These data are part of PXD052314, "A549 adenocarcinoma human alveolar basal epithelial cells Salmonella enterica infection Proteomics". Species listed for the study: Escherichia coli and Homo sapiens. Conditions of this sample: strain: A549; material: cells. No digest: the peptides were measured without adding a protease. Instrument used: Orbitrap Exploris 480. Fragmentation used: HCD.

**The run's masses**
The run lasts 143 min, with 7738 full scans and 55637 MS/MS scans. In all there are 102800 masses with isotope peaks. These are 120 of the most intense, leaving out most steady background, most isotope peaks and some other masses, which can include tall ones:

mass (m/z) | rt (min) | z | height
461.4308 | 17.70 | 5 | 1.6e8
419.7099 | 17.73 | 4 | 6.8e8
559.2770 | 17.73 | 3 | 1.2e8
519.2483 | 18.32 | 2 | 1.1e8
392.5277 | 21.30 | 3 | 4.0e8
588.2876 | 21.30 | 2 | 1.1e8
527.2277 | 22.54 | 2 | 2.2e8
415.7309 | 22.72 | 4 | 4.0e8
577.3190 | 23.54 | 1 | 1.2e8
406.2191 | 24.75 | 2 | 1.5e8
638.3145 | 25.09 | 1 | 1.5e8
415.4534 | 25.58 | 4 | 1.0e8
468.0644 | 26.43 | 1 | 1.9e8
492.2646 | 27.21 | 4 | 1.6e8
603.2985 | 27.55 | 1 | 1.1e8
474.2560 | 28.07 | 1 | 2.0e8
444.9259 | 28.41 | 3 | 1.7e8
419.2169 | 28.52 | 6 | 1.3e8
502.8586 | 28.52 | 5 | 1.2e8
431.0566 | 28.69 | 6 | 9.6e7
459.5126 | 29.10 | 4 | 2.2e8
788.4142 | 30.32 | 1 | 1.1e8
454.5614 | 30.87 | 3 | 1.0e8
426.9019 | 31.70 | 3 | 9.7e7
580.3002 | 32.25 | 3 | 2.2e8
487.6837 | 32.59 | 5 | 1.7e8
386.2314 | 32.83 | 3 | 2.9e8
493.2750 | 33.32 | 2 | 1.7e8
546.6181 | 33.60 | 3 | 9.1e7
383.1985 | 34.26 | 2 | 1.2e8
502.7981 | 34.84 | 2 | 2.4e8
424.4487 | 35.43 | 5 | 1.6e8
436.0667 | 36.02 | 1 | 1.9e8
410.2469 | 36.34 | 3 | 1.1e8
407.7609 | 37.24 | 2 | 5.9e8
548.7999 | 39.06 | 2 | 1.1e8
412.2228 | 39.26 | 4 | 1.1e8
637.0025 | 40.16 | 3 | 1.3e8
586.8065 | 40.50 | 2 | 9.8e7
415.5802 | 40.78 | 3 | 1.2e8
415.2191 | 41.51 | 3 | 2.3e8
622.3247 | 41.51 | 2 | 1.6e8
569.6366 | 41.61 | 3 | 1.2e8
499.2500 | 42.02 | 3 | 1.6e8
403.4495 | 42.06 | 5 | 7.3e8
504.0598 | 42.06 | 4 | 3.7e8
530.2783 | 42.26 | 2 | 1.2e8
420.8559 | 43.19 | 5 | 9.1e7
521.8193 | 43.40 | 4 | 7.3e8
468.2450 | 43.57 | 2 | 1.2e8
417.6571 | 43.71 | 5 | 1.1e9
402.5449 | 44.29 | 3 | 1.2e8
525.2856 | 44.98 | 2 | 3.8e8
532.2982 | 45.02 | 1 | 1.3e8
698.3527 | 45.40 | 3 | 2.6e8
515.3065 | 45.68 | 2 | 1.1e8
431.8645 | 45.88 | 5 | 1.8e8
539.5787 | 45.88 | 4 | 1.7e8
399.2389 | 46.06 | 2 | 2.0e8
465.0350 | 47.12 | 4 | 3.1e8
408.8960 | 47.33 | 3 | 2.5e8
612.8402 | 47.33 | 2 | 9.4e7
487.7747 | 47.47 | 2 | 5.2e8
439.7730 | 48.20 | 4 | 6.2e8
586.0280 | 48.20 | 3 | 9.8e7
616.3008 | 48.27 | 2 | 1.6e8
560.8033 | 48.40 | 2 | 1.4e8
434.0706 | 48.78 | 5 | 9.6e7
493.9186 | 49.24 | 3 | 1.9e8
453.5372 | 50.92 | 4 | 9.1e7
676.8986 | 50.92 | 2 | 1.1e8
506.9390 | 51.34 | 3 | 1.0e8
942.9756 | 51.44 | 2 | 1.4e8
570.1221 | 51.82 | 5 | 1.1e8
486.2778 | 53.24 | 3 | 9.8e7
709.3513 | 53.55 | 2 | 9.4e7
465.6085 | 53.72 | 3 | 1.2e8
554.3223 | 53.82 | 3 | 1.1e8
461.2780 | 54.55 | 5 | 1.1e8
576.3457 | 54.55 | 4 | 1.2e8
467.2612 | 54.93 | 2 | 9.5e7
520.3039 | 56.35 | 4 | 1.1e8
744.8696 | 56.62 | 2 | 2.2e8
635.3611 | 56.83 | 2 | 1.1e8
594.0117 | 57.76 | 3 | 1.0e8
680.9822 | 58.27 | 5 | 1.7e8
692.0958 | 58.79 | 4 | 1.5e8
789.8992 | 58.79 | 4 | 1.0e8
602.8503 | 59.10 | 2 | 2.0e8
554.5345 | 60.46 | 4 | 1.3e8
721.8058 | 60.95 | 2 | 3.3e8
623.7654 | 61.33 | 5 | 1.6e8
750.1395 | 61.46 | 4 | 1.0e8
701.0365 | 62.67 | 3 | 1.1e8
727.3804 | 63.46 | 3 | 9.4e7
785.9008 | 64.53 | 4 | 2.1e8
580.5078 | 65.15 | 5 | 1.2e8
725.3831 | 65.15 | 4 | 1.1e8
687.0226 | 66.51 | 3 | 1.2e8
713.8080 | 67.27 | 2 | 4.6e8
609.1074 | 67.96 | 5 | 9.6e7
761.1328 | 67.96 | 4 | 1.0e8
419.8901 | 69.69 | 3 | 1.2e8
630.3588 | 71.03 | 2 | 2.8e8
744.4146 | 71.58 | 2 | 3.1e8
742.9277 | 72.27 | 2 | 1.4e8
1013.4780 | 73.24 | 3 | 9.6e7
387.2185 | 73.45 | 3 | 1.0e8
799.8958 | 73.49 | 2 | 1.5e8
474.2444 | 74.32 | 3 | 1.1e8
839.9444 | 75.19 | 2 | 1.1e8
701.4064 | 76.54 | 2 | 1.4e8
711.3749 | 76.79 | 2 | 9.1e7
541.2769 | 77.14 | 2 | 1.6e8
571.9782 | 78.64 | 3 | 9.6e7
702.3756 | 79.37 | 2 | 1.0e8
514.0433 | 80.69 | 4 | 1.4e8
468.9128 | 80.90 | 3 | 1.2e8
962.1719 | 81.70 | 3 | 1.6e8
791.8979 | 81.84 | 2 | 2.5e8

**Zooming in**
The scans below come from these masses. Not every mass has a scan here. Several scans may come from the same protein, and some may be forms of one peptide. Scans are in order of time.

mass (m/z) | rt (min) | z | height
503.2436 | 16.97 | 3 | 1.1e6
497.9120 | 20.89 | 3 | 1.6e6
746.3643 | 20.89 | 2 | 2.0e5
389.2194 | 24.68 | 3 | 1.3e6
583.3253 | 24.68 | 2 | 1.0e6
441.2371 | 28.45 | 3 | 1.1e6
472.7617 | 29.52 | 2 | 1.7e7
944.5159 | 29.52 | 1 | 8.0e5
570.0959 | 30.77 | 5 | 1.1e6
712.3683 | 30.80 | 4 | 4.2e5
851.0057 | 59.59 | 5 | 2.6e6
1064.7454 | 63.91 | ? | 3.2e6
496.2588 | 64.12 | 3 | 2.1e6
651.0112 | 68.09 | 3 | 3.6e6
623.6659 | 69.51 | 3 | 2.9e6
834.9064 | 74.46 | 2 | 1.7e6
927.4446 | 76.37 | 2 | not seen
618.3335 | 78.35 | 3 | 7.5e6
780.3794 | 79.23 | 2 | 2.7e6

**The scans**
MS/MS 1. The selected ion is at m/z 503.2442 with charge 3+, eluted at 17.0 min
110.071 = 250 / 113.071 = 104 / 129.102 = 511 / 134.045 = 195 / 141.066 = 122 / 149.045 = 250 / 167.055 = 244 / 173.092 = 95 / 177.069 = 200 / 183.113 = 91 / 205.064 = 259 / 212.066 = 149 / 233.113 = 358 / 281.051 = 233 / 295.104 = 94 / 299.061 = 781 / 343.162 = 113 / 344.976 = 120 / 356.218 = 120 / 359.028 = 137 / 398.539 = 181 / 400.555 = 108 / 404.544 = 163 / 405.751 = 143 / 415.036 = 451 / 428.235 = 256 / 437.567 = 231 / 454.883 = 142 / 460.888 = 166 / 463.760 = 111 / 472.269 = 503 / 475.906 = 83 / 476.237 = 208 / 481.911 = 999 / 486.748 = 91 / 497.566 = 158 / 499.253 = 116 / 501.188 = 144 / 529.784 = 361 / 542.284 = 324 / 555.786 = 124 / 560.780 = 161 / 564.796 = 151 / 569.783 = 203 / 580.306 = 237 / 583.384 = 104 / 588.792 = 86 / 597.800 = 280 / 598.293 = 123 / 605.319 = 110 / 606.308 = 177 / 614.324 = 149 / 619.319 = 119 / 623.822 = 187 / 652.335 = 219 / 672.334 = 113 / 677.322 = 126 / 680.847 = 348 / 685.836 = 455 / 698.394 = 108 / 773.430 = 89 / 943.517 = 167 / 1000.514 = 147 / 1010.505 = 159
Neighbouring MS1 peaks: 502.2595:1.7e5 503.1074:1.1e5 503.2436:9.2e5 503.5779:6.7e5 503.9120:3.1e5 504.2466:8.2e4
Possible identities:
* M(ox)GGSTDGLRQKQVD	99%
From: Protein transport protein Sec31A (SEC31A, O94979)
Fragment assignments:
110.071 = 250 = none / 113.071 = 104 = none / 129.102 = 511 = none / 134.045 = 195 = y1 / 141.066 = 122 = b2-CH4SO / 149.045 = 250 = none / 167.055 = 244 = none / 173.092 = 95 = none / 177.069 = 200 = a2 / 183.113 = 91 = none / 205.064 = 259 = b2 / 212.066 = 149 = none / 233.113 = 358 = y2 / 281.051 = 233 = none / 295.104 = 94 = none / 299.061 = 781 = none / 343.162 = 113 = y3-H2O / 344.976 = 120 = none / 356.218 = 120 = none / 359.028 = 137 = none / 398.539 = 181 = none / 400.555 = 108 = none / 404.544 = 163 = none / 405.751 = 143 = none / 415.036 = 451 = none / 428.235 = 256 = none / 437.567 = 231 = none / 454.883 = 142 = none / 460.888 = 166 = none / 463.760 = 111 = y8-NH3²⁺ / 472.269 = 503 = y8²⁺ / 475.906 = 83 = none / 476.237 = 208 = none / 481.911 = 999 = prec-CH4SO³⁺ / 486.748 = 91 = none / 497.566 = 158 = prec-NH3³⁺ / 499.253 = 116 = none / 501.188 = 144 = none / 529.784 = 361 = y9²⁺ / 542.284 = 324 = none / 555.786 = 124 = none / 560.780 = 161 = none / 564.796 = 151 = none / 569.783 = 203 = none / 580.306 = 237 = y10²⁺ / 583.384 = 104 = none / 588.792 = 86 = none / 597.800 = 280 = none / 598.293 = 123 = none / 605.319 = 110 = none / 606.308 = 177 = none / 614.324 = 149 = none / 619.319 = 119 = none / 623.822 = 187 = y11²⁺ / 652.335 = 219 = y12²⁺ / 672.334 = 113 = y13-NH3²⁺ / 677.322 = 126 = none / 680.847 = 348 = y13²⁺ / 685.836 = 455 = none / 698.394 = 108 = none / 773.430 = 89 = y6 / 943.517 = 167 = none / 1000.514 = 147 = none / 1010.505 = 159 = none

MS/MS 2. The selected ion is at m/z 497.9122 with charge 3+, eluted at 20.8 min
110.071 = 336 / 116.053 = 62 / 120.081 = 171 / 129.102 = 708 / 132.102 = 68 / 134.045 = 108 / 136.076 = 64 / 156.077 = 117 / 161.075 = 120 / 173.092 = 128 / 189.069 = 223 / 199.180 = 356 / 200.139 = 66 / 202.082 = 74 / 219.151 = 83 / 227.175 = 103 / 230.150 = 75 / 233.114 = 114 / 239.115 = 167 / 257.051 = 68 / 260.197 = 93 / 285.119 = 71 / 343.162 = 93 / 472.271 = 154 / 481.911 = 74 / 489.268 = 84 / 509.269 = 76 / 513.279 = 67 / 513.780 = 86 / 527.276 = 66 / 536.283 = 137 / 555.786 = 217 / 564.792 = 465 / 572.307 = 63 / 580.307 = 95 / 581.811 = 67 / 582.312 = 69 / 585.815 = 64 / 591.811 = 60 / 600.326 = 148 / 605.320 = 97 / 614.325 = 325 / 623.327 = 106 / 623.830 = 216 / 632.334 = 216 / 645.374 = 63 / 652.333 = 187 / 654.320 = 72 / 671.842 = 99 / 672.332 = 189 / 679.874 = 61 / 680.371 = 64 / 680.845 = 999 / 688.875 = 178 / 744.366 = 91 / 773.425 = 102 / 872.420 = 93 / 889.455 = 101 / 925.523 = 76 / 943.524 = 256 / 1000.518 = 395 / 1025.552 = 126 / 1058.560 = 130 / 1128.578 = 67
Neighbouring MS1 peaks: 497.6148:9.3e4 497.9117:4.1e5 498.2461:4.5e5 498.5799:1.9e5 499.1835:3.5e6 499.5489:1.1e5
Against scan 1, the neutral mass is about 16.00 Da lighter. Recurring here: that scan's y1, y2, y6, y8²⁺, y10²⁺, y12²⁺ and y13²⁺. Shifted by that mass: that scan's b2 to 189.069.
Possible identities:
* MGGSTDGLRQKQVD	99%
From: Protein transport protein Sec31A (SEC31A, O94979)
Fragment assignments:
110.071 = 336 = none / 116.053 = 62 = none / 120.081 = 171 = none / 129.102 = 708 = none / 132.102 = 68 = none / 134.045 = 108 = y1 / 136.076 = 64 = none / 156.077 = 117 = none / 161.075 = 120 = a2 / 173.092 = 128 = none / 189.069 = 223 = b2 / 199.180 = 356 = none / 200.139 = 66 = none / 202.082 = 74 = GGS internal / 219.151 = 83 = none / 227.175 = 103 = none / 230.150 = 75 = none / 233.114 = 114 = y2 / 239.115 = 167 = none / 257.051 = 68 = none / 260.197 = 93 = none / 285.119 = 71 = none / 343.162 = 93 = y3-H2O / 472.271 = 154 = y8²⁺ / 481.911 = 74 = none / 489.268 = 84 = y4 / 509.269 = 76 = none / 513.279 = 67 = none / 513.780 = 86 = none / 527.276 = 66 = none / 536.283 = 137 = none / 555.786 = 217 = none / 564.792 = 465 = none / 572.307 = 63 = none / 580.307 = 95 = y10²⁺ / 581.811 = 67 = none / 582.312 = 69 = none / 585.815 = 64 = none / 591.811 = 60 = none / 600.326 = 148 = none / 605.320 = 97 = none / 614.325 = 325 = none / 623.327 = 106 = none / 623.830 = 216 = none / 632.334 = 216 = none / 645.374 = 63 = none / 652.333 = 187 = y12²⁺ / 654.320 = 72 = none / 671.842 = 99 = y13-H2O²⁺ / 672.332 = 189 = y13-NH3²⁺ / 679.874 = 61 = none / 680.371 = 64 = none / 680.845 = 999 = y13²⁺ / 688.875 = 178 = none / 744.366 = 91 = none / 773.425 = 102 = y6 / 872.420 = 93 = none / 889.455 = 101 = none / 925.523 = 76 = y8-H2O / 943.524 = 256 = y8 / 1000.518 = 395 = none / 1025.552 = 126 = none / 1058.560 = 130 = y9 / 1128.578 = 67 = none

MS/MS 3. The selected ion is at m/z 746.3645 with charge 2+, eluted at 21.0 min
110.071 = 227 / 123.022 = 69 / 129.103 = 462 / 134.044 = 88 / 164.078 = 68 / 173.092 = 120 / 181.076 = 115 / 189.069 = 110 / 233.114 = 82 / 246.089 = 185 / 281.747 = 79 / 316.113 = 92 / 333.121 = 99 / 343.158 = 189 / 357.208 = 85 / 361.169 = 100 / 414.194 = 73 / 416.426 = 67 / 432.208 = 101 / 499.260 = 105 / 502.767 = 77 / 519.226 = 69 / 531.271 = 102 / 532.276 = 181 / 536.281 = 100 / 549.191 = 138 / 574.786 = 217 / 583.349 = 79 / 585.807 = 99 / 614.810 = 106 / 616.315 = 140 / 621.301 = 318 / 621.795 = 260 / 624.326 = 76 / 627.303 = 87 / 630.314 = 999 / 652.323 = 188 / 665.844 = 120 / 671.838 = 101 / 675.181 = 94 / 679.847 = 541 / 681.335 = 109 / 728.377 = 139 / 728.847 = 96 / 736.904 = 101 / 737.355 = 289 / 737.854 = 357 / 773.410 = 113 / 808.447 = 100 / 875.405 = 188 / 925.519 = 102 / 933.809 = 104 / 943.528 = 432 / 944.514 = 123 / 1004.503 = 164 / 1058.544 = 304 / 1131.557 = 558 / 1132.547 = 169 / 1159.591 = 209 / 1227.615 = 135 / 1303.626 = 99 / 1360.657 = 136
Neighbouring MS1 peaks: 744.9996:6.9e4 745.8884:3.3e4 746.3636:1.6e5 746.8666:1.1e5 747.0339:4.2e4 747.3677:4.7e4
The same neutral mass as scan 2, at another charge and at about the same time. The peaks in common include scan 2's b2, y1, y2, y6, y8, y9 and y12²⁺.
Possible identities:
* MGGSTDGLRQKQVD	99%
From: Protein transport protein Sec31A (SEC31A, O94979)
Fragment assignments:
110.071 = 227 = none / 123.022 = 69 = none / 129.103 = 462 = none / 134.044 = 88 = y1 / 164.078 = 68 = none / 173.092 = 120 = none / 181.076 = 115 = none / 189.069 = 110 = b2 / 233.114 = 82 = y2 / 246.089 = 185 = b3 / 281.747 = 79 = none / 316.113 = 92 = none / 333.121 = 99 = b4 / 343.158 = 189 = y3-H2O / 357.208 = 85 = none / 361.169 = 100 = y3 / 414.194 = 73 = none / 416.426 = 67 = none / 432.208 = 101 = none / 499.260 = 105 = none / 502.767 = 77 = none / 519.226 = 69 = none / 531.271 = 102 = none / 532.276 = 181 = none / 536.281 = 100 = none / 549.191 = 138 = b6 / 574.786 = 217 = none / 583.349 = 79 = none / 585.807 = 99 = none / 614.810 = 106 = y11-H2O²⁺ / 616.315 = 140 = none / 621.301 = 318 = b12-H2O²⁺ / 621.795 = 260 = b12-NH3²⁺ / 624.326 = 76 = none / 627.303 = 87 = none / 630.314 = 999 = b12²⁺ / 652.323 = 188 = y12²⁺ / 665.844 = 120 = none / 671.838 = 101 = y13-H2O²⁺ / 675.181 = 94 = none / 679.847 = 541 = b13²⁺ / 681.335 = 109 = none / 728.377 = 139 = none / 728.847 = 96 = none / 736.904 = 101 = none / 737.355 = 289 = prec-H2O²⁺ / 737.854 = 357 = prec-NH3²⁺ / 773.410 = 113 = y6 / 808.447 = 100 = none / 875.405 = 188 = b9 / 925.519 = 102 = y8-H2O / 933.809 = 104 = none / 943.528 = 432 = y8 / 944.514 = 123 = none / 1004.503 = 164 = none / 1058.544 = 304 = y9 / 1131.557 = 558 = b11 / 1132.547 = 169 = none / 1159.591 = 209 = y10 / 1227.615 = 135 = none / 1303.626 = 99 = none / 1360.657 = 136 = y13

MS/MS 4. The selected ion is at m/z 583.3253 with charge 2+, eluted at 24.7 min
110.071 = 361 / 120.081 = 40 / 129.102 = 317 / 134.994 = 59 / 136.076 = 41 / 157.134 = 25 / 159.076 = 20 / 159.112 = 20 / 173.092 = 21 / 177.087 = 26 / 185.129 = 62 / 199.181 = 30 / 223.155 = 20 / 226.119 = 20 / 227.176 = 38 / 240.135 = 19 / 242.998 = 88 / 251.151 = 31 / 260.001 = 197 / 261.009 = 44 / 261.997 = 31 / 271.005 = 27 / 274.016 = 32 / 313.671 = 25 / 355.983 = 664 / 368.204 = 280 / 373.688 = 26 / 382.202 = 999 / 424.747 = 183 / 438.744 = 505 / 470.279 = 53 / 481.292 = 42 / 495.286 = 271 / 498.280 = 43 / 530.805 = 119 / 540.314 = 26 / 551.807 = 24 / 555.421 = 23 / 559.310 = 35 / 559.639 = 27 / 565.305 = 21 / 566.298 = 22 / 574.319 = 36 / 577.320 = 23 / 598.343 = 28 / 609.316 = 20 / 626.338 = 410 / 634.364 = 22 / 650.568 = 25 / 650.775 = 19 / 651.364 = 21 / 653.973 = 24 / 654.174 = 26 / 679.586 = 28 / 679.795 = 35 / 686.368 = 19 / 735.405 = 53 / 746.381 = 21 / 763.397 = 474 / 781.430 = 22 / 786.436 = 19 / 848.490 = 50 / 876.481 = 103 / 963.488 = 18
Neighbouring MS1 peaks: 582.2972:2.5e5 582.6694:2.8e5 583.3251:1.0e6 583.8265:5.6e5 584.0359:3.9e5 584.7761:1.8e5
Possible identities:
* NRQVQHILAS	99%
From: Protein transport protein Sec31A (SEC31A, O94979)
Fragment assignments:
110.071 = 361 = Imm-H / 120.081 = 40 = none / 129.102 = 317 = none / 134.994 = 59 = none / 136.076 = 41 = none / 157.134 = 25 = LA-CO internal / 159.076 = 20 = y2-H2O / 159.112 = 20 = none / 173.092 = 21 = none / 177.087 = 26 = y2 / 185.129 = 62 = LA internal / 199.181 = 30 = IL-CO internal / 223.155 = 20 = HI-CO internal / 226.119 = 20 = none / 227.176 = 38 = IL internal / 240.135 = 19 = none / 242.998 = 88 = none / 251.151 = 31 = HI internal / 260.001 = 197 = none / 261.009 = 44 = none / 261.997 = 31 = none / 271.005 = 27 = none / 274.016 = 32 = none / 313.671 = 25 = b5²⁺ / 355.983 = 664 = none / 368.204 = 280 = none / 373.688 = 26 = b6-NH3²⁺ / 382.202 = 999 = b6²⁺ / 424.747 = 183 = none / 438.744 = 505 = b7²⁺ / 470.279 = 53 = none / 481.292 = 42 = none / 495.286 = 271 = b8²⁺ / 498.280 = 43 = b4 / 530.805 = 119 = b9²⁺ / 540.314 = 26 = y5 / 551.807 = 24 = none / 555.421 = 23 = none / 559.310 = 35 = none / 559.639 = 27 = none / 565.305 = 21 = none / 566.298 = 22 = none / 574.319 = 36 = prec-H2O²⁺ / 577.320 = 23 = none / 598.343 = 28 = a5 / 609.316 = 20 = b5-NH3 / 626.338 = 410 = b5 / 634.364 = 22 = none / 650.568 = 25 = none / 650.775 = 19 = none / 651.364 = 21 = none / 653.973 = 24 = none / 654.174 = 26 = none / 679.586 = 28 = none / 679.795 = 35 = none / 686.368 = 19 = none / 735.405 = 53 = a6 / 746.381 = 21 = none / 763.397 = 474 = b6 / 781.430 = 22 = none / 786.436 = 19 = none / 848.490 = 50 = a7 / 876.481 = 103 = b7 / 963.488 = 18 = none

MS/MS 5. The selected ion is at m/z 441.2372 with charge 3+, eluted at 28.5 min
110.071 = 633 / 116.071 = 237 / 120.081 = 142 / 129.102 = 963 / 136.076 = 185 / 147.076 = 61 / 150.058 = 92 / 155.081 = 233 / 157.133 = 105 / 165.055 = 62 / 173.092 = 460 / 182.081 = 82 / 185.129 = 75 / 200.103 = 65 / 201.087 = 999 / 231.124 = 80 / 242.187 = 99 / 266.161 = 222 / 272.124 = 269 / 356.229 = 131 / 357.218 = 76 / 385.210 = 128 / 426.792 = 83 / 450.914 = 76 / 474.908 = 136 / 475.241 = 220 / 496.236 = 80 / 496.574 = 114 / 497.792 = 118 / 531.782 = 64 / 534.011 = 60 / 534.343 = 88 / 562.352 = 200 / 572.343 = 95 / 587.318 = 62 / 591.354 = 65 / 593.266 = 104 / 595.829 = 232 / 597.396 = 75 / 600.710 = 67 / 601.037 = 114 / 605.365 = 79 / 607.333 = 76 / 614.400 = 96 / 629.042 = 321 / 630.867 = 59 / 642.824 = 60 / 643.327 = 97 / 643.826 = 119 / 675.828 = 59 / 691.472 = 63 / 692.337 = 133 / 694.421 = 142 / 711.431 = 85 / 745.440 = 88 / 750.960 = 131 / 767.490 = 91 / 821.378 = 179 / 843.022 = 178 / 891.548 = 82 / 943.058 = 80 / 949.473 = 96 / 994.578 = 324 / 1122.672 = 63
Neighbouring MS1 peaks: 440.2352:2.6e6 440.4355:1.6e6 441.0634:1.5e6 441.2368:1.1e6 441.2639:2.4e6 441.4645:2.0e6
Possible identities:
* MKLKEVDRTAM	90%
From: Protein transport protein Sec31A (SEC31A, O94979)
Fragment assignments:
110.071 = 633 = none / 116.071 = 237 = none / 120.081 = 142 = none / 129.102 = 963 = none / 136.076 = 185 = none / 147.076 = 61 = none / 150.058 = 92 = y1 / 155.081 = 233 = none / 157.133 = 105 = none / 165.055 = 62 = none / 173.092 = 460 = none / 182.081 = 82 = none / 185.129 = 75 = none / 200.103 = 65 = none / 201.087 = 999 = none / 231.124 = 80 = none / 242.187 = 99 = none / 266.161 = 222 = none / 272.124 = 269 = none / 356.229 = 131 = none / 357.218 = 76 = none / 385.210 = 128 = none / 426.792 = 83 = none / 450.914 = 76 = none / 474.908 = 136 = none / 475.241 = 220 = y8²⁺ / 496.236 = 80 = none / 496.574 = 114 = none / 497.792 = 118 = none / 531.782 = 64 = y9²⁺ / 534.011 = 60 = none / 534.343 = 88 = none / 562.352 = 200 = none / 572.343 = 95 = none / 587.318 = 62 = y10-NH3²⁺ / 591.354 = 65 = none / 593.266 = 104 = y5 / 595.829 = 232 = y10²⁺ / 597.396 = 75 = none / 600.710 = 67 = none / 601.037 = 114 = none / 605.365 = 79 = none / 607.333 = 76 = none / 614.400 = 96 = none / 629.042 = 321 = none / 630.867 = 59 = none / 642.824 = 60 = none / 643.327 = 97 = none / 643.826 = 119 = none / 675.828 = 59 = none / 691.472 = 63 = none / 692.337 = 133 = y6 / 694.421 = 142 = none / 711.431 = 85 = none / 745.440 = 88 = none / 750.960 = 131 = none / 767.490 = 91 = none / 821.378 = 179 = y7 / 843.022 = 178 = none / 891.548 = 82 = none / 943.058 = 80 = none / 949.473 = 96 = y8 / 994.578 = 324 = none / 1122.672 = 63 = none

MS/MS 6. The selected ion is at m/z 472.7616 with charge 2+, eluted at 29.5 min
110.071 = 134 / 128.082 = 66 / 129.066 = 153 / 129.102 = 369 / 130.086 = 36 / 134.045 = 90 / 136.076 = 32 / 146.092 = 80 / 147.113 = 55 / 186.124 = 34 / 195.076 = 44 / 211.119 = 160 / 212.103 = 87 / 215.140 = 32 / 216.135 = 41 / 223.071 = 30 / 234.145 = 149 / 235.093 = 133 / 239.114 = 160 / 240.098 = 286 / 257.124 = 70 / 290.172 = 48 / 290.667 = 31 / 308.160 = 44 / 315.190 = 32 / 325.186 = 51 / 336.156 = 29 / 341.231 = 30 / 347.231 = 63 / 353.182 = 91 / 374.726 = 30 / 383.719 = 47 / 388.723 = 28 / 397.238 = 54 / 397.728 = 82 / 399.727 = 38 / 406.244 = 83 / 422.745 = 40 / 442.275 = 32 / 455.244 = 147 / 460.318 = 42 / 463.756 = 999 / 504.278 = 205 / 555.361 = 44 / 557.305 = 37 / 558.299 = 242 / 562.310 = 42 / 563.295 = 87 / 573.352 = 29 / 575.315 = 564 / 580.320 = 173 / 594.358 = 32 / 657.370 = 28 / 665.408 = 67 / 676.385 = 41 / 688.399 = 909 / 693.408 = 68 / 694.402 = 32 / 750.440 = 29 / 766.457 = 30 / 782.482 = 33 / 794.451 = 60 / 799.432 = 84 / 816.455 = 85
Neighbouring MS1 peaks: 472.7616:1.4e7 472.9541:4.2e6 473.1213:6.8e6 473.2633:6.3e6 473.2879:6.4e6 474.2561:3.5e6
Possible identities:
* QQLARLTD	99%
From: COP9 signalosome complex subunit 8 (COPS8, Q99627)
Fragment assignments:
110.071 = 134 = none / 128.082 = 66 = none / 129.066 = 153 = none / 129.102 = 369 = none / 130.086 = 36 = none / 134.045 = 90 = y1 / 136.076 = 32 = none / 146.092 = 80 = none / 147.113 = 55 = none / 186.124 = 34 = none / 195.076 = 44 = none / 211.119 = 160 = none / 212.103 = 87 = none / 215.140 = 32 = LT internal / 216.135 = 41 = none / 223.071 = 30 = none / 234.145 = 149 = none / 235.093 = 133 = y2 / 239.114 = 160 = b2-H2O / 240.098 = 286 = b2-NH3 / 257.124 = 70 = b2 / 290.172 = 48 = b5-H2O²⁺ / 290.667 = 31 = b5-NH3²⁺ / 308.160 = 44 = none / 315.190 = 32 = none / 325.186 = 51 = none / 336.156 = 29 = none / 341.231 = 30 = LAR internal / 347.231 = 63 = none / 353.182 = 91 = b3-NH3 / 374.726 = 30 = none / 383.719 = 47 = none / 388.723 = 28 = none / 397.238 = 54 = b7-H2O²⁺ / 397.728 = 82 = b7-NH3²⁺ / 399.727 = 38 = y7-H2O²⁺ / 406.244 = 83 = b7²⁺ / 422.745 = 40 = none / 442.275 = 32 = ARLT internal / 455.244 = 147 = none / 460.318 = 42 = none / 463.756 = 999 = prec-H2O²⁺ / 504.278 = 205 = y4 / 555.361 = 44 = none / 557.305 = 37 = y5-H2O / 558.299 = 242 = none / 562.310 = 42 = none / 563.295 = 87 = none / 573.352 = 29 = none / 575.315 = 564 = y5 / 580.320 = 173 = b5-NH3 / 594.358 = 32 = none / 657.370 = 28 = none / 665.408 = 67 = none / 676.385 = 41 = none / 688.399 = 909 = y6 / 693.408 = 68 = b6-NH3 / 694.402 = 32 = none / 750.440 = 29 = none / 766.457 = 30 = none / 782.482 = 33 = none / 794.451 = 60 = b7-NH3 / 799.432 = 84 = y7-NH3 / 816.455 = 85 = y7

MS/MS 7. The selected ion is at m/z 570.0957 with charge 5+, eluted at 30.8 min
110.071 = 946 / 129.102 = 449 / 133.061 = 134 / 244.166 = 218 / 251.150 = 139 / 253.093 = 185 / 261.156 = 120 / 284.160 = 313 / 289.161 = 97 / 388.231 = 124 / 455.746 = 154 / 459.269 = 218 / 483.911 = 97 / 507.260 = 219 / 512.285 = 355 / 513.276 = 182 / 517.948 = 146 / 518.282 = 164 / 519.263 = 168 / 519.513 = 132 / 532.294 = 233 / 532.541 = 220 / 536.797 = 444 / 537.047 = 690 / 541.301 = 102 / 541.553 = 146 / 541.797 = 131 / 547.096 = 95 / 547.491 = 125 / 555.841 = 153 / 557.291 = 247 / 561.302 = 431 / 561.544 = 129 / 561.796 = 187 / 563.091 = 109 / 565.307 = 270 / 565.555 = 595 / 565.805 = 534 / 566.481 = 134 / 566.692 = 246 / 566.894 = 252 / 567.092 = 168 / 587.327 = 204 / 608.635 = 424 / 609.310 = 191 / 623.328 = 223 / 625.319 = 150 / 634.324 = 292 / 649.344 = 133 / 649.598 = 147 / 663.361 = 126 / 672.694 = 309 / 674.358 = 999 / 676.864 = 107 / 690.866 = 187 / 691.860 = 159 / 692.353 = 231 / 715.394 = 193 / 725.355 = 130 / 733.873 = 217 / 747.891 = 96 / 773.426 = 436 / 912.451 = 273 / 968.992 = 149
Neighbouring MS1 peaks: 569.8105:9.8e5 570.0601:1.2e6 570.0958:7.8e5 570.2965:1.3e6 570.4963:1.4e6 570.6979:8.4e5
Possible identities:
* DHLRKEEQKSTNIEDLHVSQAVNR	99%
From: Centrosomal protein 20 (CEP20, Q96NB1)
Fragment assignments:
110.071 = 946 = Imm-H / 129.102 = 449 = none / 133.061 = 134 = none / 244.166 = 218 = none / 251.150 = 139 = none / 253.093 = 185 = b2 / 261.156 = 120 = none / 284.160 = 313 = none / 289.161 = 97 = y2 / 388.231 = 124 = y3 / 455.746 = 154 = y8²⁺ / 459.269 = 218 = y4 / 483.911 = 97 = none / 507.260 = 219 = none / 512.285 = 355 = y9²⁺ / 513.276 = 182 = none / 517.948 = 146 = none / 518.282 = 164 = none / 519.263 = 168 = none / 519.513 = 132 = none / 532.294 = 233 = none / 532.541 = 220 = none / 536.797 = 444 = none / 537.047 = 690 = none / 541.301 = 102 = none / 541.553 = 146 = none / 541.797 = 131 = none / 547.096 = 95 = none / 547.491 = 125 = none / 555.841 = 153 = none / 557.291 = 247 = none / 561.302 = 431 = none / 561.544 = 129 = none / 561.796 = 187 = none / 563.091 = 109 = none / 565.307 = 270 = none / 565.555 = 595 = none / 565.805 = 534 = none / 566.481 = 134 = none / 566.692 = 246 = prec-NH3⁵⁺ / 566.894 = 252 = prec-NH3⁵⁺ M+1 / 567.092 = 168 = prec-NH3⁵⁺ M+2 / 587.327 = 204 = y5 / 608.635 = 424 = b15³⁺ / 609.310 = 191 = none / 623.328 = 223 = none / 625.319 = 150 = y11-H2O²⁺ / 634.324 = 292 = y11²⁺ / 649.344 = 133 = none / 649.598 = 147 = none / 663.361 = 126 = none / 672.694 = 309 = none / 674.358 = 999 = y6 / 676.864 = 107 = none / 690.866 = 187 = y12²⁺ / 691.860 = 159 = none / 692.353 = 231 = none / 715.394 = 193 = none / 725.355 = 130 = b12-NH3²⁺ / 733.873 = 217 = b12²⁺ / 747.891 = 96 = y13²⁺ / 773.426 = 436 = y7 / 912.451 = 273 = b15²⁺ / 968.992 = 149 = b16²⁺

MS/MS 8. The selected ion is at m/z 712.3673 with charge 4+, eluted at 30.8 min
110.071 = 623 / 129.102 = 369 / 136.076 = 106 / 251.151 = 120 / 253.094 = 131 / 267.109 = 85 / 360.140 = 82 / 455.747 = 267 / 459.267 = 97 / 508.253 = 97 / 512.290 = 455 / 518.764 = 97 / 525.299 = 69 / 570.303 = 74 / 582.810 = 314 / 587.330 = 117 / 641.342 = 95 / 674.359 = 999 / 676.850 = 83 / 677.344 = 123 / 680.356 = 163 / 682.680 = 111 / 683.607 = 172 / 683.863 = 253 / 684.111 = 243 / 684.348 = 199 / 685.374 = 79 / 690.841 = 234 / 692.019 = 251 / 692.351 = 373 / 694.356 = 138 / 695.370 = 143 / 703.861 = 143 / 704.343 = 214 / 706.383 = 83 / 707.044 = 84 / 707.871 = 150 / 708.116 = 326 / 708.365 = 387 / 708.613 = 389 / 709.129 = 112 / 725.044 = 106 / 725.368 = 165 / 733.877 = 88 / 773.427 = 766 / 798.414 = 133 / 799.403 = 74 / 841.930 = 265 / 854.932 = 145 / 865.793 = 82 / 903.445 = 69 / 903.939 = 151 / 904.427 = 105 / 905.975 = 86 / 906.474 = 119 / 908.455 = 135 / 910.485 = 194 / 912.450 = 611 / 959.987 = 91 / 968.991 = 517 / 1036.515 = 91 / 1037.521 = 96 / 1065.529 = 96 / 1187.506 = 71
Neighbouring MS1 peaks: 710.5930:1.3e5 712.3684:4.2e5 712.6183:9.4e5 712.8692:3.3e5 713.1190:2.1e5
Same neutral mass as scan 7, at another charge and at about the same time. Shared peaks include that scan's b15²⁺, b16²⁺, y4, y5, y6, y7, y8²⁺ and y9²⁺.
Possible identities:
* DHLRKEEQKSTNIEDLHVSQAVNR	99%
From: Centrosomal protein 20 (CEP20, Q96NB1)
Fragment assignments:
110.071 = 623 = Imm-H / 129.102 = 369 = none / 136.076 = 106 = none / 251.151 = 120 = HL internal / 253.094 = 131 = b2 / 267.109 = 85 = none / 360.140 = 82 = none / 455.747 = 267 = y8²⁺ / 459.267 = 97 = y4 / 508.253 = 97 = none / 512.290 = 455 = y9²⁺ / 518.764 = 97 = b8²⁺ / 525.299 = 69 = none / 570.303 = 74 = none / 582.810 = 314 = b9²⁺ / 587.330 = 117 = y5 / 641.342 = 95 = none / 674.359 = 999 = y6 / 676.850 = 83 = b11²⁺ / 677.344 = 123 = none / 680.356 = 163 = none / 682.680 = 111 = none / 683.607 = 172 = none / 683.863 = 253 = none / 684.111 = 243 = none / 684.348 = 199 = none / 685.374 = 79 = none / 690.841 = 234 = none / 692.019 = 251 = b17³⁺ / 692.351 = 373 = b17³⁺ M+1 / 694.356 = 138 = none / 695.370 = 143 = none / 703.861 = 143 = none / 704.343 = 214 = none / 706.383 = 83 = none / 707.044 = 84 = none / 707.871 = 150 = prec-H2O⁴⁺ / 708.116 = 326 = prec-NH3⁴⁺ / 708.365 = 387 = prec-NH3⁴⁺ M+1 / 708.613 = 389 = prec-NH3⁴⁺ M+2 / 709.129 = 112 = none / 725.044 = 106 = b18³⁺ / 725.368 = 165 = none / 733.877 = 88 = b12²⁺ / 773.427 = 766 = y7 / 798.414 = 133 = y14²⁺ / 799.403 = 74 = none / 841.930 = 265 = y15²⁺ / 854.932 = 145 = b14²⁺ / 865.793 = 82 = none / 903.445 = 69 = b15-H2O²⁺ / 903.939 = 151 = b15-NH3²⁺ / 904.427 = 105 = none / 905.975 = 86 = y16²⁺ / 906.474 = 119 = y16²⁺ M+1 / 908.455 = 135 = b7 / 910.485 = 194 = y8 / 912.450 = 611 = b15²⁺ / 959.987 = 91 = b16-H2O²⁺ / 968.991 = 517 = b16²⁺ / 1036.515 = 91 = b8 / 1037.521 = 96 = b17²⁺ / 1065.529 = 96 = none / 1187.506 = 71 = none

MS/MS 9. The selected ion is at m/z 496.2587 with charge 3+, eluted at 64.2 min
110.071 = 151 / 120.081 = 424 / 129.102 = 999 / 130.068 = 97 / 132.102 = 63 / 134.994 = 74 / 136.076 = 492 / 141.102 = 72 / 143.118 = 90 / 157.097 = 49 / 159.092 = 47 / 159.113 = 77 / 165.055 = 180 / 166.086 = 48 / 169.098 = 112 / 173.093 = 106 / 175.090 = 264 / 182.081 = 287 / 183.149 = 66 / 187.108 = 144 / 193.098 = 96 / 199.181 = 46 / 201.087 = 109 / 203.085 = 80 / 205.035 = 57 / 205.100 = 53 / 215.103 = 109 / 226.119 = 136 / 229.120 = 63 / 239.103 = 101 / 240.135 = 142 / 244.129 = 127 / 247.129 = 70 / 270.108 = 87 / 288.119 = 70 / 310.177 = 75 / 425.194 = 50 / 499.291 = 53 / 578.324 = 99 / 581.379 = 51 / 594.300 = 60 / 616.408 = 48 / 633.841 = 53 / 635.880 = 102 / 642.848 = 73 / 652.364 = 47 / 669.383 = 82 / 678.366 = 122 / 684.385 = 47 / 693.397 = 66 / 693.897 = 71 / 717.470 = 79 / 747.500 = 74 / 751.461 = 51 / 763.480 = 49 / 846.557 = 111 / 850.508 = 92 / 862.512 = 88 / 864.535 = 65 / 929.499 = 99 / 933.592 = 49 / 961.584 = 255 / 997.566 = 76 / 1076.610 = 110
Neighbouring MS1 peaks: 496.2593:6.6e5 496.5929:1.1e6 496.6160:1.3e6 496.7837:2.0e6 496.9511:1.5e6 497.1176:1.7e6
Possible identities:
* MAESAFSFKKLLD	99%
From: COP9 signalosome complex subunit 8 (COPS8, Q99627)
Fragment assignments:
110.071 = 151 = none / 120.081 = 424 = Imm-F / 129.102 = 999 = none / 130.068 = 97 = none / 132.102 = 63 = none / 134.994 = 74 = none / 136.076 = 492 = none / 141.102 = 72 = none / 143.118 = 90 = none / 157.097 = 49 = none / 159.092 = 47 = none / 159.113 = 77 = none / 165.055 = 180 = none / 166.086 = 48 = none / 169.098 = 112 = none / 173.093 = 106 = none / 175.090 = 264 = a2 / 182.081 = 287 = none / 183.149 = 66 = none / 187.108 = 144 = none / 193.098 = 96 = none / 199.181 = 46 = none / 201.087 = 109 = none / 203.085 = 80 = b2 / 205.035 = 57 = none / 205.100 = 53 = none / 215.103 = 109 = none / 226.119 = 136 = none / 229.120 = 63 = y2-H2O / 239.103 = 101 = none / 240.135 = 142 = none / 244.129 = 127 = none / 247.129 = 70 = y2 / 270.108 = 87 = AES-H2O internal / 288.119 = 70 = AES internal / 310.177 = 75 = none / 425.194 = 50 = none / 499.291 = 53 = y8²⁺ / 578.324 = 99 = y10²⁺ / 581.379 = 51 = none / 594.300 = 60 = none / 616.408 = 48 = y5 / 633.841 = 53 = y11-H2O²⁺ / 635.880 = 102 = none / 642.848 = 73 = y11²⁺ / 652.364 = 47 = none / 669.383 = 82 = none / 678.366 = 122 = y12²⁺ / 684.385 = 47 = none / 693.397 = 66 = none / 693.897 = 71 = none / 717.470 = 79 = none / 747.500 = 74 = none / 751.461 = 51 = none / 763.480 = 49 = y6 / 846.557 = 111 = none / 850.508 = 92 = y7 / 862.512 = 88 = none / 864.535 = 65 = none / 929.499 = 99 = none / 933.592 = 49 = none / 961.584 = 255 = none / 997.566 = 76 = y8 / 1076.610 = 110 = none

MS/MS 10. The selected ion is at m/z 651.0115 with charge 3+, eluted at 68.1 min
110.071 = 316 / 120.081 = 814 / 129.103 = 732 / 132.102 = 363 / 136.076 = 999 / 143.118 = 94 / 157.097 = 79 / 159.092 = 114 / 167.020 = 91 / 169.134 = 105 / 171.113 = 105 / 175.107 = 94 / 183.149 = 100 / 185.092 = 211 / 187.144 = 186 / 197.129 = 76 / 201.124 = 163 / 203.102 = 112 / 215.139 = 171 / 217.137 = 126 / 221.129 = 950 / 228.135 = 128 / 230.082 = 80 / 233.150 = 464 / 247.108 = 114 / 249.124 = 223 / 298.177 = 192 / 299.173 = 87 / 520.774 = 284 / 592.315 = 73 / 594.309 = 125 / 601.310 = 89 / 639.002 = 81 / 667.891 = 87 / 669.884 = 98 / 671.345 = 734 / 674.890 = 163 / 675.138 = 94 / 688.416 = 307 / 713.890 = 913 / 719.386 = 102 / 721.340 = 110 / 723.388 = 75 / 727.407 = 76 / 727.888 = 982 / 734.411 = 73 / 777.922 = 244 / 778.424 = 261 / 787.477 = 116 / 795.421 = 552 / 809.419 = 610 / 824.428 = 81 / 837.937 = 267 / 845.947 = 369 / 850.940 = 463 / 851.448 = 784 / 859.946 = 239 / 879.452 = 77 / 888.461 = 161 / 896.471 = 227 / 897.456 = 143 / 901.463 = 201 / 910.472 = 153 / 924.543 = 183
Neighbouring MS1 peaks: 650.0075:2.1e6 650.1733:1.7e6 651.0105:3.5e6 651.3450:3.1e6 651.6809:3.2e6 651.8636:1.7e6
Possible identities:
* GQRIWQRDFPGIYTTI	90%
From: COP9 signalosome complex subunit 8 (COPS8, Q99627)
Fragment assignments:
110.071 = 316 = none / 120.081 = 814 = Imm-F / 129.103 = 732 = none / 132.102 = 363 = y1 / 136.076 = 999 = Imm-Y / 143.118 = 94 = GI-CO internal / 157.097 = 79 = none / 159.092 = 114 = Imm-W / 167.020 = 91 = none / 169.134 = 105 = none / 171.113 = 105 = GI internal / 175.107 = 94 = TT-CO internal / 183.149 = 100 = none / 185.092 = 211 = TT-H2O internal / 187.144 = 186 = none / 197.129 = 76 = none / 201.124 = 163 = none / 203.102 = 112 = TT internal / 215.139 = 171 = y2-H2O / 217.137 = 126 = none / 221.129 = 950 = none / 228.135 = 128 = none / 230.082 = 80 = none / 233.150 = 464 = y2 / 247.108 = 114 = none / 249.124 = 223 = none / 298.177 = 192 = none / 299.173 = 87 = none / 520.774 = 284 = b8²⁺ / 592.315 = 73 = none / 594.309 = 125 = b9²⁺ / 601.310 = 89 = none / 639.002 = 81 = none / 667.891 = 87 = none / 669.884 = 98 = none / 671.345 = 734 = b11²⁺ / 674.890 = 163 = none / 675.138 = 94 = none / 688.416 = 307 = none / 713.890 = 913 = none / 719.386 = 102 = none / 721.340 = 110 = none / 723.388 = 75 = none / 727.407 = 76 = none / 727.888 = 982 = b12²⁺ / 734.411 = 73 = none / 777.922 = 244 = none / 778.424 = 261 = none / 787.477 = 116 = none / 795.421 = 552 = none / 809.419 = 610 = b13²⁺ / 824.428 = 81 = none / 837.937 = 267 = none / 845.947 = 369 = none / 850.940 = 463 = b14-H2O²⁺ / 851.448 = 784 = b14-H2O²⁺ M+1 / 859.946 = 239 = b14²⁺ / 879.452 = 77 = none / 888.461 = 161 = none / 896.471 = 227 = none / 897.456 = 143 = none / 901.463 = 201 = b15-H2O²⁺ / 910.472 = 153 = b15²⁺ / 924.543 = 183 = none

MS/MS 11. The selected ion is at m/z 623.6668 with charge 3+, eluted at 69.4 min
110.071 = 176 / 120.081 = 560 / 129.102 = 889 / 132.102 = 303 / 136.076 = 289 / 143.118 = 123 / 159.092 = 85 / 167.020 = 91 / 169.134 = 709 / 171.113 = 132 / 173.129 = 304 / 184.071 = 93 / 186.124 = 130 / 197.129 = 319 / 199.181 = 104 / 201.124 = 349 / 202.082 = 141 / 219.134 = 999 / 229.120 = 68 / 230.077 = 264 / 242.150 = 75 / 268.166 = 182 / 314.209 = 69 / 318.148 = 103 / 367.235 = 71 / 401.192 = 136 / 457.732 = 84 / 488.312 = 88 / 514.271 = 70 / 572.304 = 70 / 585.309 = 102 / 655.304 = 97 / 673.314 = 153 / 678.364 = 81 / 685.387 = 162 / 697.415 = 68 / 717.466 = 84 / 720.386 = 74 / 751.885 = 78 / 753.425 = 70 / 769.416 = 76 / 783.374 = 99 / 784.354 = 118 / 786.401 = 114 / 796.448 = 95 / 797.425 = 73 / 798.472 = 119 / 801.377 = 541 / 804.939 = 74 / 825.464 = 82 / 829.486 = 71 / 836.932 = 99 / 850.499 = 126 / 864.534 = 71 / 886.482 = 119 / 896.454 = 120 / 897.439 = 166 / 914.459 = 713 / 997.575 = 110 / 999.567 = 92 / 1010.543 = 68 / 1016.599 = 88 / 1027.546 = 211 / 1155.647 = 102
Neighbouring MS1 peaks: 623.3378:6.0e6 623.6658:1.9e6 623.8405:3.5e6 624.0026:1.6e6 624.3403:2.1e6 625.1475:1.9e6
Compared with scan 9, the neutral mass is about 382.22 Da heavier. Shared peaks include that scan's y7, y8 and y12²⁺. Shifted by that mass: that scan's b2 to 585.309 (b6 here).
Possible identities:
* PVAVM(ox)AESAFSFKKLLD	99%
From: COP9 signalosome complex subunit 8 (COPS8, Q99627)
Fragment assignments:
110.071 = 176 = none / 120.081 = 560 = Imm-F / 129.102 = 889 = none / 132.102 = 303 = none / 136.076 = 289 = none / 143.118 = 123 = none / 159.092 = 85 = none / 167.020 = 91 = none / 169.134 = 709 = a2 / 171.113 = 132 = none / 173.129 = 304 = none / 184.071 = 93 = none / 186.124 = 130 = none / 197.129 = 319 = b2 / 199.181 = 104 = none / 201.124 = 349 = none / 202.082 = 141 = none / 219.134 = 999 = none / 229.120 = 68 = y2-H2O / 230.077 = 264 = none / 242.150 = 75 = none / 268.166 = 182 = b3 / 314.209 = 69 = none / 318.148 = 103 = AVM(ox) internal / 367.235 = 71 = b4 / 401.192 = 136 = none / 457.732 = 84 = none / 488.312 = 88 = y4 / 514.271 = 70 = b5 / 572.304 = 70 = none / 585.309 = 102 = b6 / 655.304 = 97 = none / 673.314 = 153 = none / 678.364 = 81 = y12²⁺ / 685.387 = 162 = none / 697.415 = 68 = none / 717.466 = 84 = none / 720.386 = 74 = none / 751.885 = 78 = y13²⁺ / 753.425 = 70 = none / 769.416 = 76 = none / 783.374 = 99 = b8-H2O / 784.354 = 118 = none / 786.401 = 114 = none / 796.448 = 95 = none / 797.425 = 73 = none / 798.472 = 119 = none / 801.377 = 541 = b8 / 804.939 = 74 = y15-CH4SO²⁺ / 825.464 = 82 = none / 829.486 = 71 = none / 836.932 = 99 = y15²⁺ / 850.499 = 126 = y7 / 864.534 = 71 = none / 886.482 = 119 = y16²⁺ / 896.454 = 120 = none / 897.439 = 166 = none / 914.459 = 713 = none / 997.575 = 110 = y8 / 999.567 = 92 = none / 1010.543 = 68 = none / 1016.599 = 88 = none / 1027.546 = 211 = none / 1155.647 = 102 = y10

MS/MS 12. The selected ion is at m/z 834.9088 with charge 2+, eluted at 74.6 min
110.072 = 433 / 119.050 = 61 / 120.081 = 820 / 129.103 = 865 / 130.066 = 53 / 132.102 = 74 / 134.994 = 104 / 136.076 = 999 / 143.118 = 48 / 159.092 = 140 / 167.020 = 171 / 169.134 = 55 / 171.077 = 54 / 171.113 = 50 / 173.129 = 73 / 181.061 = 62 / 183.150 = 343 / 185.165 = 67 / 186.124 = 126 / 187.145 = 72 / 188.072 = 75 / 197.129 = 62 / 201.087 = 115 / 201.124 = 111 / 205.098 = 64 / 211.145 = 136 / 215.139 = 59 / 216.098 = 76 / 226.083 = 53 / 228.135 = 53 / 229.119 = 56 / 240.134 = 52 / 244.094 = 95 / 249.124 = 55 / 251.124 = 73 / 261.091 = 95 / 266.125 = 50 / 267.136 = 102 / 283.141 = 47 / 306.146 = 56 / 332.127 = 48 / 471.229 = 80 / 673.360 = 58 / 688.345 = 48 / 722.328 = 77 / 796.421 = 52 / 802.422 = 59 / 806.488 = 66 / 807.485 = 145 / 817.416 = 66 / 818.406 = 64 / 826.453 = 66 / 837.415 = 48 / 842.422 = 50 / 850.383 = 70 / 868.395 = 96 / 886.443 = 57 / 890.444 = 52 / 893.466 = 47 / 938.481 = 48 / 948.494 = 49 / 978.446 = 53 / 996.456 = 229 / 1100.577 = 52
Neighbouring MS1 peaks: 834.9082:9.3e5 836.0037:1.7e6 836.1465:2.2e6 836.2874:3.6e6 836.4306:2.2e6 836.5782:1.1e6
Possible identities:
* HQWSETVQPIMEAL	60%
From: COP9 signalosome complex subunit 8 (COPS8, Q99627), if the peptide is right
Fragment assignments:
110.072 = 433 = Imm-H / 119.050 = 61 = none / 120.081 = 820 = none / 129.103 = 865 = none / 130.066 = 53 = none / 132.102 = 74 = y1 / 134.994 = 104 = none / 136.076 = 999 = none / 143.118 = 48 = none / 159.092 = 140 = Imm-W / 167.020 = 171 = none / 169.134 = 55 = none / 171.077 = 54 = none / 171.113 = 50 = none / 173.129 = 73 = none / 181.061 = 62 = none / 183.150 = 343 = none / 185.165 = 67 = none / 186.124 = 126 = none / 187.145 = 72 = none / 188.072 = 75 = none / 197.129 = 62 = none / 201.087 = 115 = none / 201.124 = 111 = none / 205.098 = 64 = none / 211.145 = 136 = none / 215.139 = 59 = none / 216.098 = 76 = none / 226.083 = 53 = none / 228.135 = 53 = none / 229.119 = 56 = none / 240.134 = 52 = none / 244.094 = 95 = none / 249.124 = 55 = none / 251.124 = 73 = none / 261.091 = 95 = none / 266.125 = 50 = b2 / 267.136 = 102 = none / 283.141 = 47 = none / 306.146 = 56 = none / 332.127 = 48 = none / 471.229 = 80 = none / 673.360 = 58 = y6 / 688.345 = 48 = none / 722.328 = 77 = none / 796.421 = 52 = none / 802.422 = 59 = none / 806.488 = 66 = none / 807.485 = 145 = none / 817.416 = 66 = none / 818.406 = 64 = none / 826.453 = 66 = none / 837.415 = 48 = none / 842.422 = 50 = none / 850.383 = 70 = b7-H2O / 868.395 = 96 = b7 / 886.443 = 57 = none / 890.444 = 52 = none / 893.466 = 47 = none / 938.481 = 48 = none / 948.494 = 49 = none / 978.446 = 53 = b8-H2O / 996.456 = 229 = b8 / 1100.577 = 52 = none

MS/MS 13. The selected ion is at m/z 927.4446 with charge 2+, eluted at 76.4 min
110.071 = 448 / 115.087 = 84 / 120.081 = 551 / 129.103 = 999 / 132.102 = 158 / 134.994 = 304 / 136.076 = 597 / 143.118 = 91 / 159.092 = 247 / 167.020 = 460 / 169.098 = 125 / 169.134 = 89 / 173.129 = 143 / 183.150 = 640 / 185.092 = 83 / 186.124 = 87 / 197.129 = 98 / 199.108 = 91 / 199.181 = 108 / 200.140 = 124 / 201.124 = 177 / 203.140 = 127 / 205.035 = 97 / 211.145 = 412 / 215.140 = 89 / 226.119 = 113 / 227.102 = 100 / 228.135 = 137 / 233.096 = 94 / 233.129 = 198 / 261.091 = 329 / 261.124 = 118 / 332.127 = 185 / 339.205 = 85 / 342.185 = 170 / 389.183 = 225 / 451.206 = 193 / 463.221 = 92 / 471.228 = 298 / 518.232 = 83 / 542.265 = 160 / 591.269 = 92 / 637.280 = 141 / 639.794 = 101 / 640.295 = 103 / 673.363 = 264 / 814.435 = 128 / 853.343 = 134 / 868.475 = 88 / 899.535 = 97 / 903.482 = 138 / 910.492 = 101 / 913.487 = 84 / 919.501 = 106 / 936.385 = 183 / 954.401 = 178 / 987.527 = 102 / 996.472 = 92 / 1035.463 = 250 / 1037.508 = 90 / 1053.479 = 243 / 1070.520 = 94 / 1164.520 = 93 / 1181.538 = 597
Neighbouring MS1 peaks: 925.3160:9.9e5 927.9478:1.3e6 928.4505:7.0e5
Possible identities:
* NAHQWSETVQPIMEAL	99%
From: COP9 signalosome complex subunit 8 (COPS8, Q99627)
Fragment assignments:
110.071 = 448 = Imm-H / 115.087 = 84 = none / 120.081 = 551 = none / 129.103 = 999 = none / 132.102 = 158 = y1 / 134.994 = 304 = none / 136.076 = 597 = none / 143.118 = 91 = none / 159.092 = 247 = Imm-W / 167.020 = 460 = none / 169.098 = 125 = none / 169.134 = 89 = none / 173.129 = 143 = none / 183.150 = 640 = none / 185.092 = 83 = none / 186.124 = 87 = none / 197.129 = 98 = none / 199.108 = 91 = none / 199.181 = 108 = none / 200.140 = 124 = none / 201.124 = 177 = none / 203.140 = 127 = y2 / 205.035 = 97 = none / 211.145 = 412 = none / 215.140 = 89 = none / 226.119 = 113 = none / 227.102 = 100 = none / 228.135 = 137 = none / 233.096 = 94 = none / 233.129 = 198 = none / 261.091 = 329 = none / 261.124 = 118 = none / 332.127 = 185 = MEA internal / 339.205 = 85 = QPI internal / 342.185 = 170 = PIM internal / 389.183 = 225 = none / 451.206 = 193 = b4 / 463.221 = 92 = y4 / 471.228 = 298 = PIME internal / 518.232 = 83 = b9-H2O²⁺ / 542.265 = 160 = PIMEA internal / 591.269 = 92 = b10²⁺ / 637.280 = 141 = b5 / 639.794 = 101 = b11²⁺ / 640.295 = 103 = b11²⁺ M+1 / 673.363 = 264 = y6 / 814.435 = 128 = none / 853.343 = 134 = b7 / 868.475 = 88 = none / 899.535 = 97 = none / 903.482 = 138 = none / 910.492 = 101 = none / 913.487 = 84 = none / 919.501 = 106 = none / 936.385 = 183 = b8-H2O / 954.401 = 178 = b8 / 987.527 = 102 = none / 996.472 = 92 = none / 1035.463 = 250 = b9-H2O / 1037.508 = 90 = none / 1053.479 = 243 = b9 / 1070.520 = 94 = none / 1164.520 = 93 = b10-NH3 / 1181.538 = 597 = b10

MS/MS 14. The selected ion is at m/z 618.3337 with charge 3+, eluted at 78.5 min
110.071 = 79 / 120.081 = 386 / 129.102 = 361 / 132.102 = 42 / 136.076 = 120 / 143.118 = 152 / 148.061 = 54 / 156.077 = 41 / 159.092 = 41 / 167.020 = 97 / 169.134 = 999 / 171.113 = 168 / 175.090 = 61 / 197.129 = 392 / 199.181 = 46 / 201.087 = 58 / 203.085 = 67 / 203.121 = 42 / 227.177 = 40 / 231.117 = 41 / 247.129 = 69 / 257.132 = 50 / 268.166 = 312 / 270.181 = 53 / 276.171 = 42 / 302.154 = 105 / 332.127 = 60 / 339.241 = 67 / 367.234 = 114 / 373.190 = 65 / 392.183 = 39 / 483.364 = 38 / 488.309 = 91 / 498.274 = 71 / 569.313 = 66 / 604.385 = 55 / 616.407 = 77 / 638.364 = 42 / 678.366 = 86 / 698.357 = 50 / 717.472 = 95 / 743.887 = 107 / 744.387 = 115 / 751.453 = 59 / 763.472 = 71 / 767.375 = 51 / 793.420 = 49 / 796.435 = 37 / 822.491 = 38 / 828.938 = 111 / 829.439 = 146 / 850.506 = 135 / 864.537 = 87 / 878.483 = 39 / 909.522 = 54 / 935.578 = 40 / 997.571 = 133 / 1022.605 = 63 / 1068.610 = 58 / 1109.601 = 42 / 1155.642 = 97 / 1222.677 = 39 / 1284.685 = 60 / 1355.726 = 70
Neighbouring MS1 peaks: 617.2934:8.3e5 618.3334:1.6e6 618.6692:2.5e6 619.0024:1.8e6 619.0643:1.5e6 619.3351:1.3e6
Relative to scan 11, the neutral mass is about 16.00 Da lighter. Shared peaks include scan 11's b2, b3, b4, y4, y7, y8, y10 and y12²⁺. Shifted by that mass, divided by the ion's charge: scan 11's b5 to 498.274, b6 to 569.313, y13²⁺ to 743.887, y15²⁺ to 828.938.
Possible identities:
* PVAVMAESAFSFKKLLD	99%
From: COP9 signalosome complex subunit 8 (COPS8, Q99627)
Fragment assignments:
110.071 = 79 = none / 120.081 = 386 = Imm-F / 129.102 = 361 = none / 132.102 = 42 = none / 136.076 = 120 = none / 143.118 = 152 = VA-CO internal / 148.061 = 54 = none / 156.077 = 41 = none / 159.092 = 41 = none / 167.020 = 97 = none / 169.134 = 999 = a2 / 171.113 = 168 = VA internal / 175.090 = 61 = MA-CO internal / 197.129 = 392 = b2 / 199.181 = 46 = LL-CO internal / 201.087 = 58 = AE internal / 203.085 = 67 = MA internal / 203.121 = 42 = VM-CO internal / 227.177 = 40 = LL internal / 231.117 = 41 = VM internal / 247.129 = 69 = y2 / 257.132 = 50 = none / 268.166 = 312 = b3 / 270.181 = 53 = VAV internal / 276.171 = 42 = FK internal / 302.154 = 105 = AVM internal / 332.127 = 60 = MAE internal / 339.241 = 67 = a4 / 367.234 = 114 = b4 / 373.190 = 65 = AVMA internal / 392.183 = 39 = none / 483.364 = 38 = KKLL internal / 488.309 = 91 = y4 / 498.274 = 71 = b5 / 569.313 = 66 = b6 / 604.385 = 55 = none / 616.407 = 77 = y5 / 638.364 = 42 = none / 678.366 = 86 = y12²⁺ / 698.357 = 50 = b7 / 717.472 = 95 = none / 743.887 = 107 = y13²⁺ / 744.387 = 115 = y13²⁺ M+1 / 751.453 = 59 = none / 763.472 = 71 = y6 / 767.375 = 51 = b8-H2O / 793.420 = 49 = y14²⁺ / 796.435 = 37 = none / 822.491 = 38 = none / 828.938 = 111 = y15²⁺ / 829.439 = 146 = y15²⁺ M+1 / 850.506 = 135 = y7 / 864.537 = 87 = none / 878.483 = 39 = none / 909.522 = 54 = none / 935.578 = 40 = none / 997.571 = 133 = y8 / 1022.605 = 63 = none / 1068.610 = 58 = y9 / 1109.601 = 42 = none / 1155.642 = 97 = y10 / 1222.677 = 39 = none / 1284.685 = 60 = y11 / 1355.726 = 70 = y12

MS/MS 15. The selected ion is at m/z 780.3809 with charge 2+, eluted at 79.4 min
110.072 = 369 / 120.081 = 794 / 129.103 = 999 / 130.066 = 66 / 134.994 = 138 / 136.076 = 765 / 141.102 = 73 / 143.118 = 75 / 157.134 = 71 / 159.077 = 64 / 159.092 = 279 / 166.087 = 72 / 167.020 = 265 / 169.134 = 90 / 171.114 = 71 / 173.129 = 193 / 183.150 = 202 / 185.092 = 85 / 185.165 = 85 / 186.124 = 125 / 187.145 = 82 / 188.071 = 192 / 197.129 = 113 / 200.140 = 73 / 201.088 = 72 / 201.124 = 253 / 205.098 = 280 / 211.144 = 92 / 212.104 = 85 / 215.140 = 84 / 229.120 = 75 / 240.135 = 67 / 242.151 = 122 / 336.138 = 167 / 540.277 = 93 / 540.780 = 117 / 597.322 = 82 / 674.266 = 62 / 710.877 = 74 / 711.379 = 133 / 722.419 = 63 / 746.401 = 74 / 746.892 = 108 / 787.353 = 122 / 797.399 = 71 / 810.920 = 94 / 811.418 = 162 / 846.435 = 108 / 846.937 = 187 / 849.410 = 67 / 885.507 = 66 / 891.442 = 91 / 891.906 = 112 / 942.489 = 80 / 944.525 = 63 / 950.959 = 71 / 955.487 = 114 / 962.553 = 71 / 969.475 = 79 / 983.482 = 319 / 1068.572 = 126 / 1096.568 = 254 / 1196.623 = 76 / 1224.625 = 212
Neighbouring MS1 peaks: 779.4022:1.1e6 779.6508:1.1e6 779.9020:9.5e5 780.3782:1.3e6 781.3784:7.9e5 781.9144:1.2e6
Possible identities:
* ASEDDRLPVIQMW	98%
From: Protein transport protein Sec31A (SEC31A, O94979)
Fragment assignments:
110.072 = 369 = none / 120.081 = 794 = none / 129.103 = 999 = none / 130.066 = 66 = none / 134.994 = 138 = none / 136.076 = 765 = none / 141.102 = 73 = none / 143.118 = 75 = none / 157.134 = 71 = none / 159.077 = 64 = b2 / 159.092 = 279 = Imm-W / 166.087 = 72 = none / 167.020 = 265 = none / 169.134 = 90 = none / 171.114 = 71 = none / 173.129 = 193 = none / 183.150 = 202 = none / 185.092 = 85 = none / 185.165 = 85 = none / 186.124 = 125 = none / 187.145 = 82 = none / 188.071 = 192 = none / 197.129 = 113 = none / 200.140 = 73 = none / 201.088 = 72 = none / 201.124 = 253 = none / 205.098 = 280 = y1 / 211.144 = 92 = none / 212.104 = 85 = none / 215.140 = 84 = none / 229.120 = 75 = none / 240.135 = 67 = none / 242.151 = 122 = none / 336.138 = 167 = y2 / 540.277 = 93 = b10-NH3²⁺ / 540.780 = 117 = b10-NH3²⁺ M+1 / 597.322 = 82 = none / 674.266 = 62 = none / 710.877 = 74 = none / 711.379 = 133 = none / 722.419 = 63 = none / 746.401 = 74 = none / 746.892 = 108 = none / 787.353 = 122 = b7 / 797.399 = 71 = none / 810.920 = 94 = none / 811.418 = 162 = none / 846.435 = 108 = none / 846.937 = 187 = none / 849.410 = 67 = none / 885.507 = 66 = none / 891.442 = 91 = none / 891.906 = 112 = none / 942.489 = 80 = none / 944.525 = 63 = none / 950.959 = 71 = none / 955.487 = 114 = a9 / 962.553 = 71 = none / 969.475 = 79 = none / 983.482 = 319 = b9 / 1068.572 = 126 = a10 / 1096.568 = 254 = b10 / 1196.623 = 76 = a11 / 1224.625 = 212 = b11

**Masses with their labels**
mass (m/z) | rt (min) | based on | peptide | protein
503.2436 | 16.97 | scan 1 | M(ox)GGSTDGLRQKQVD | SEC31A
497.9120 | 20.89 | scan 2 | MGGSTDGLRQKQVD | SEC31A
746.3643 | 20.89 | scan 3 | MGGSTDGLRQKQVD | SEC31A
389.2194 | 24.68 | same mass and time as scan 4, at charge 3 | NRQVQHILAS | SEC31A
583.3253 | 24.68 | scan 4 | NRQVQHILAS | SEC31A
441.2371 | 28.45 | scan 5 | MKLKEVDRTAM | SEC31A
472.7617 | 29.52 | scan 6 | QQLARLTD | COPS8
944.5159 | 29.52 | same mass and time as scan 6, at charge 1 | QQLARLTD | COPS8
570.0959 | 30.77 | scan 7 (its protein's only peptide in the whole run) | DHLRKEEQKSTNIEDLHVSQAVNR | CEP20 (rests on one peptide)
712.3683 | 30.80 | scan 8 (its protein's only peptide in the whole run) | DHLRKEEQKSTNIEDLHVSQAVNR | CEP20 (rests on one peptide)
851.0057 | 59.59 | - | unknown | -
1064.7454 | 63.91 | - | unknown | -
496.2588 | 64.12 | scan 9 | MAESAFSFKKLLD | COPS8
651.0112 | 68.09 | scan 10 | GQRIWQRDFPGIYTTI | COPS8
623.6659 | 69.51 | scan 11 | PVAVM(ox)AESAFSFKKLLD | COPS8
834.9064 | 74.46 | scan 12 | HQWSETVQPIMEAL (uncertain) | COPS8, if the peptide is right
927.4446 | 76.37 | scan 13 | NAHQWSETVQPIMEAL | COPS8
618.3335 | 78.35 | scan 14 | PVAVMAESAFSFKKLLD | COPS8
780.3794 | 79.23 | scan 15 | ASEDDRLPVIQMW | SEC31A

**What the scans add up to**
- Scans 1, 2, 3, 4, 5 and 15: 4 peptides of Protein transport protein Sec31A (SEC31A, O94979). These scans cover residues 1-11, 177-186, 232-244 and 334-347 of its 1220 residues.
- Scans 6, 9, 10, 11, 13 and 14: 5 peptides of COP9 signalosome complex subunit 8 (COPS8, Q99627). These scans cover residues 2-18, 78-109 and 195-202 of its 209 residues. Scan 12 may belong here too.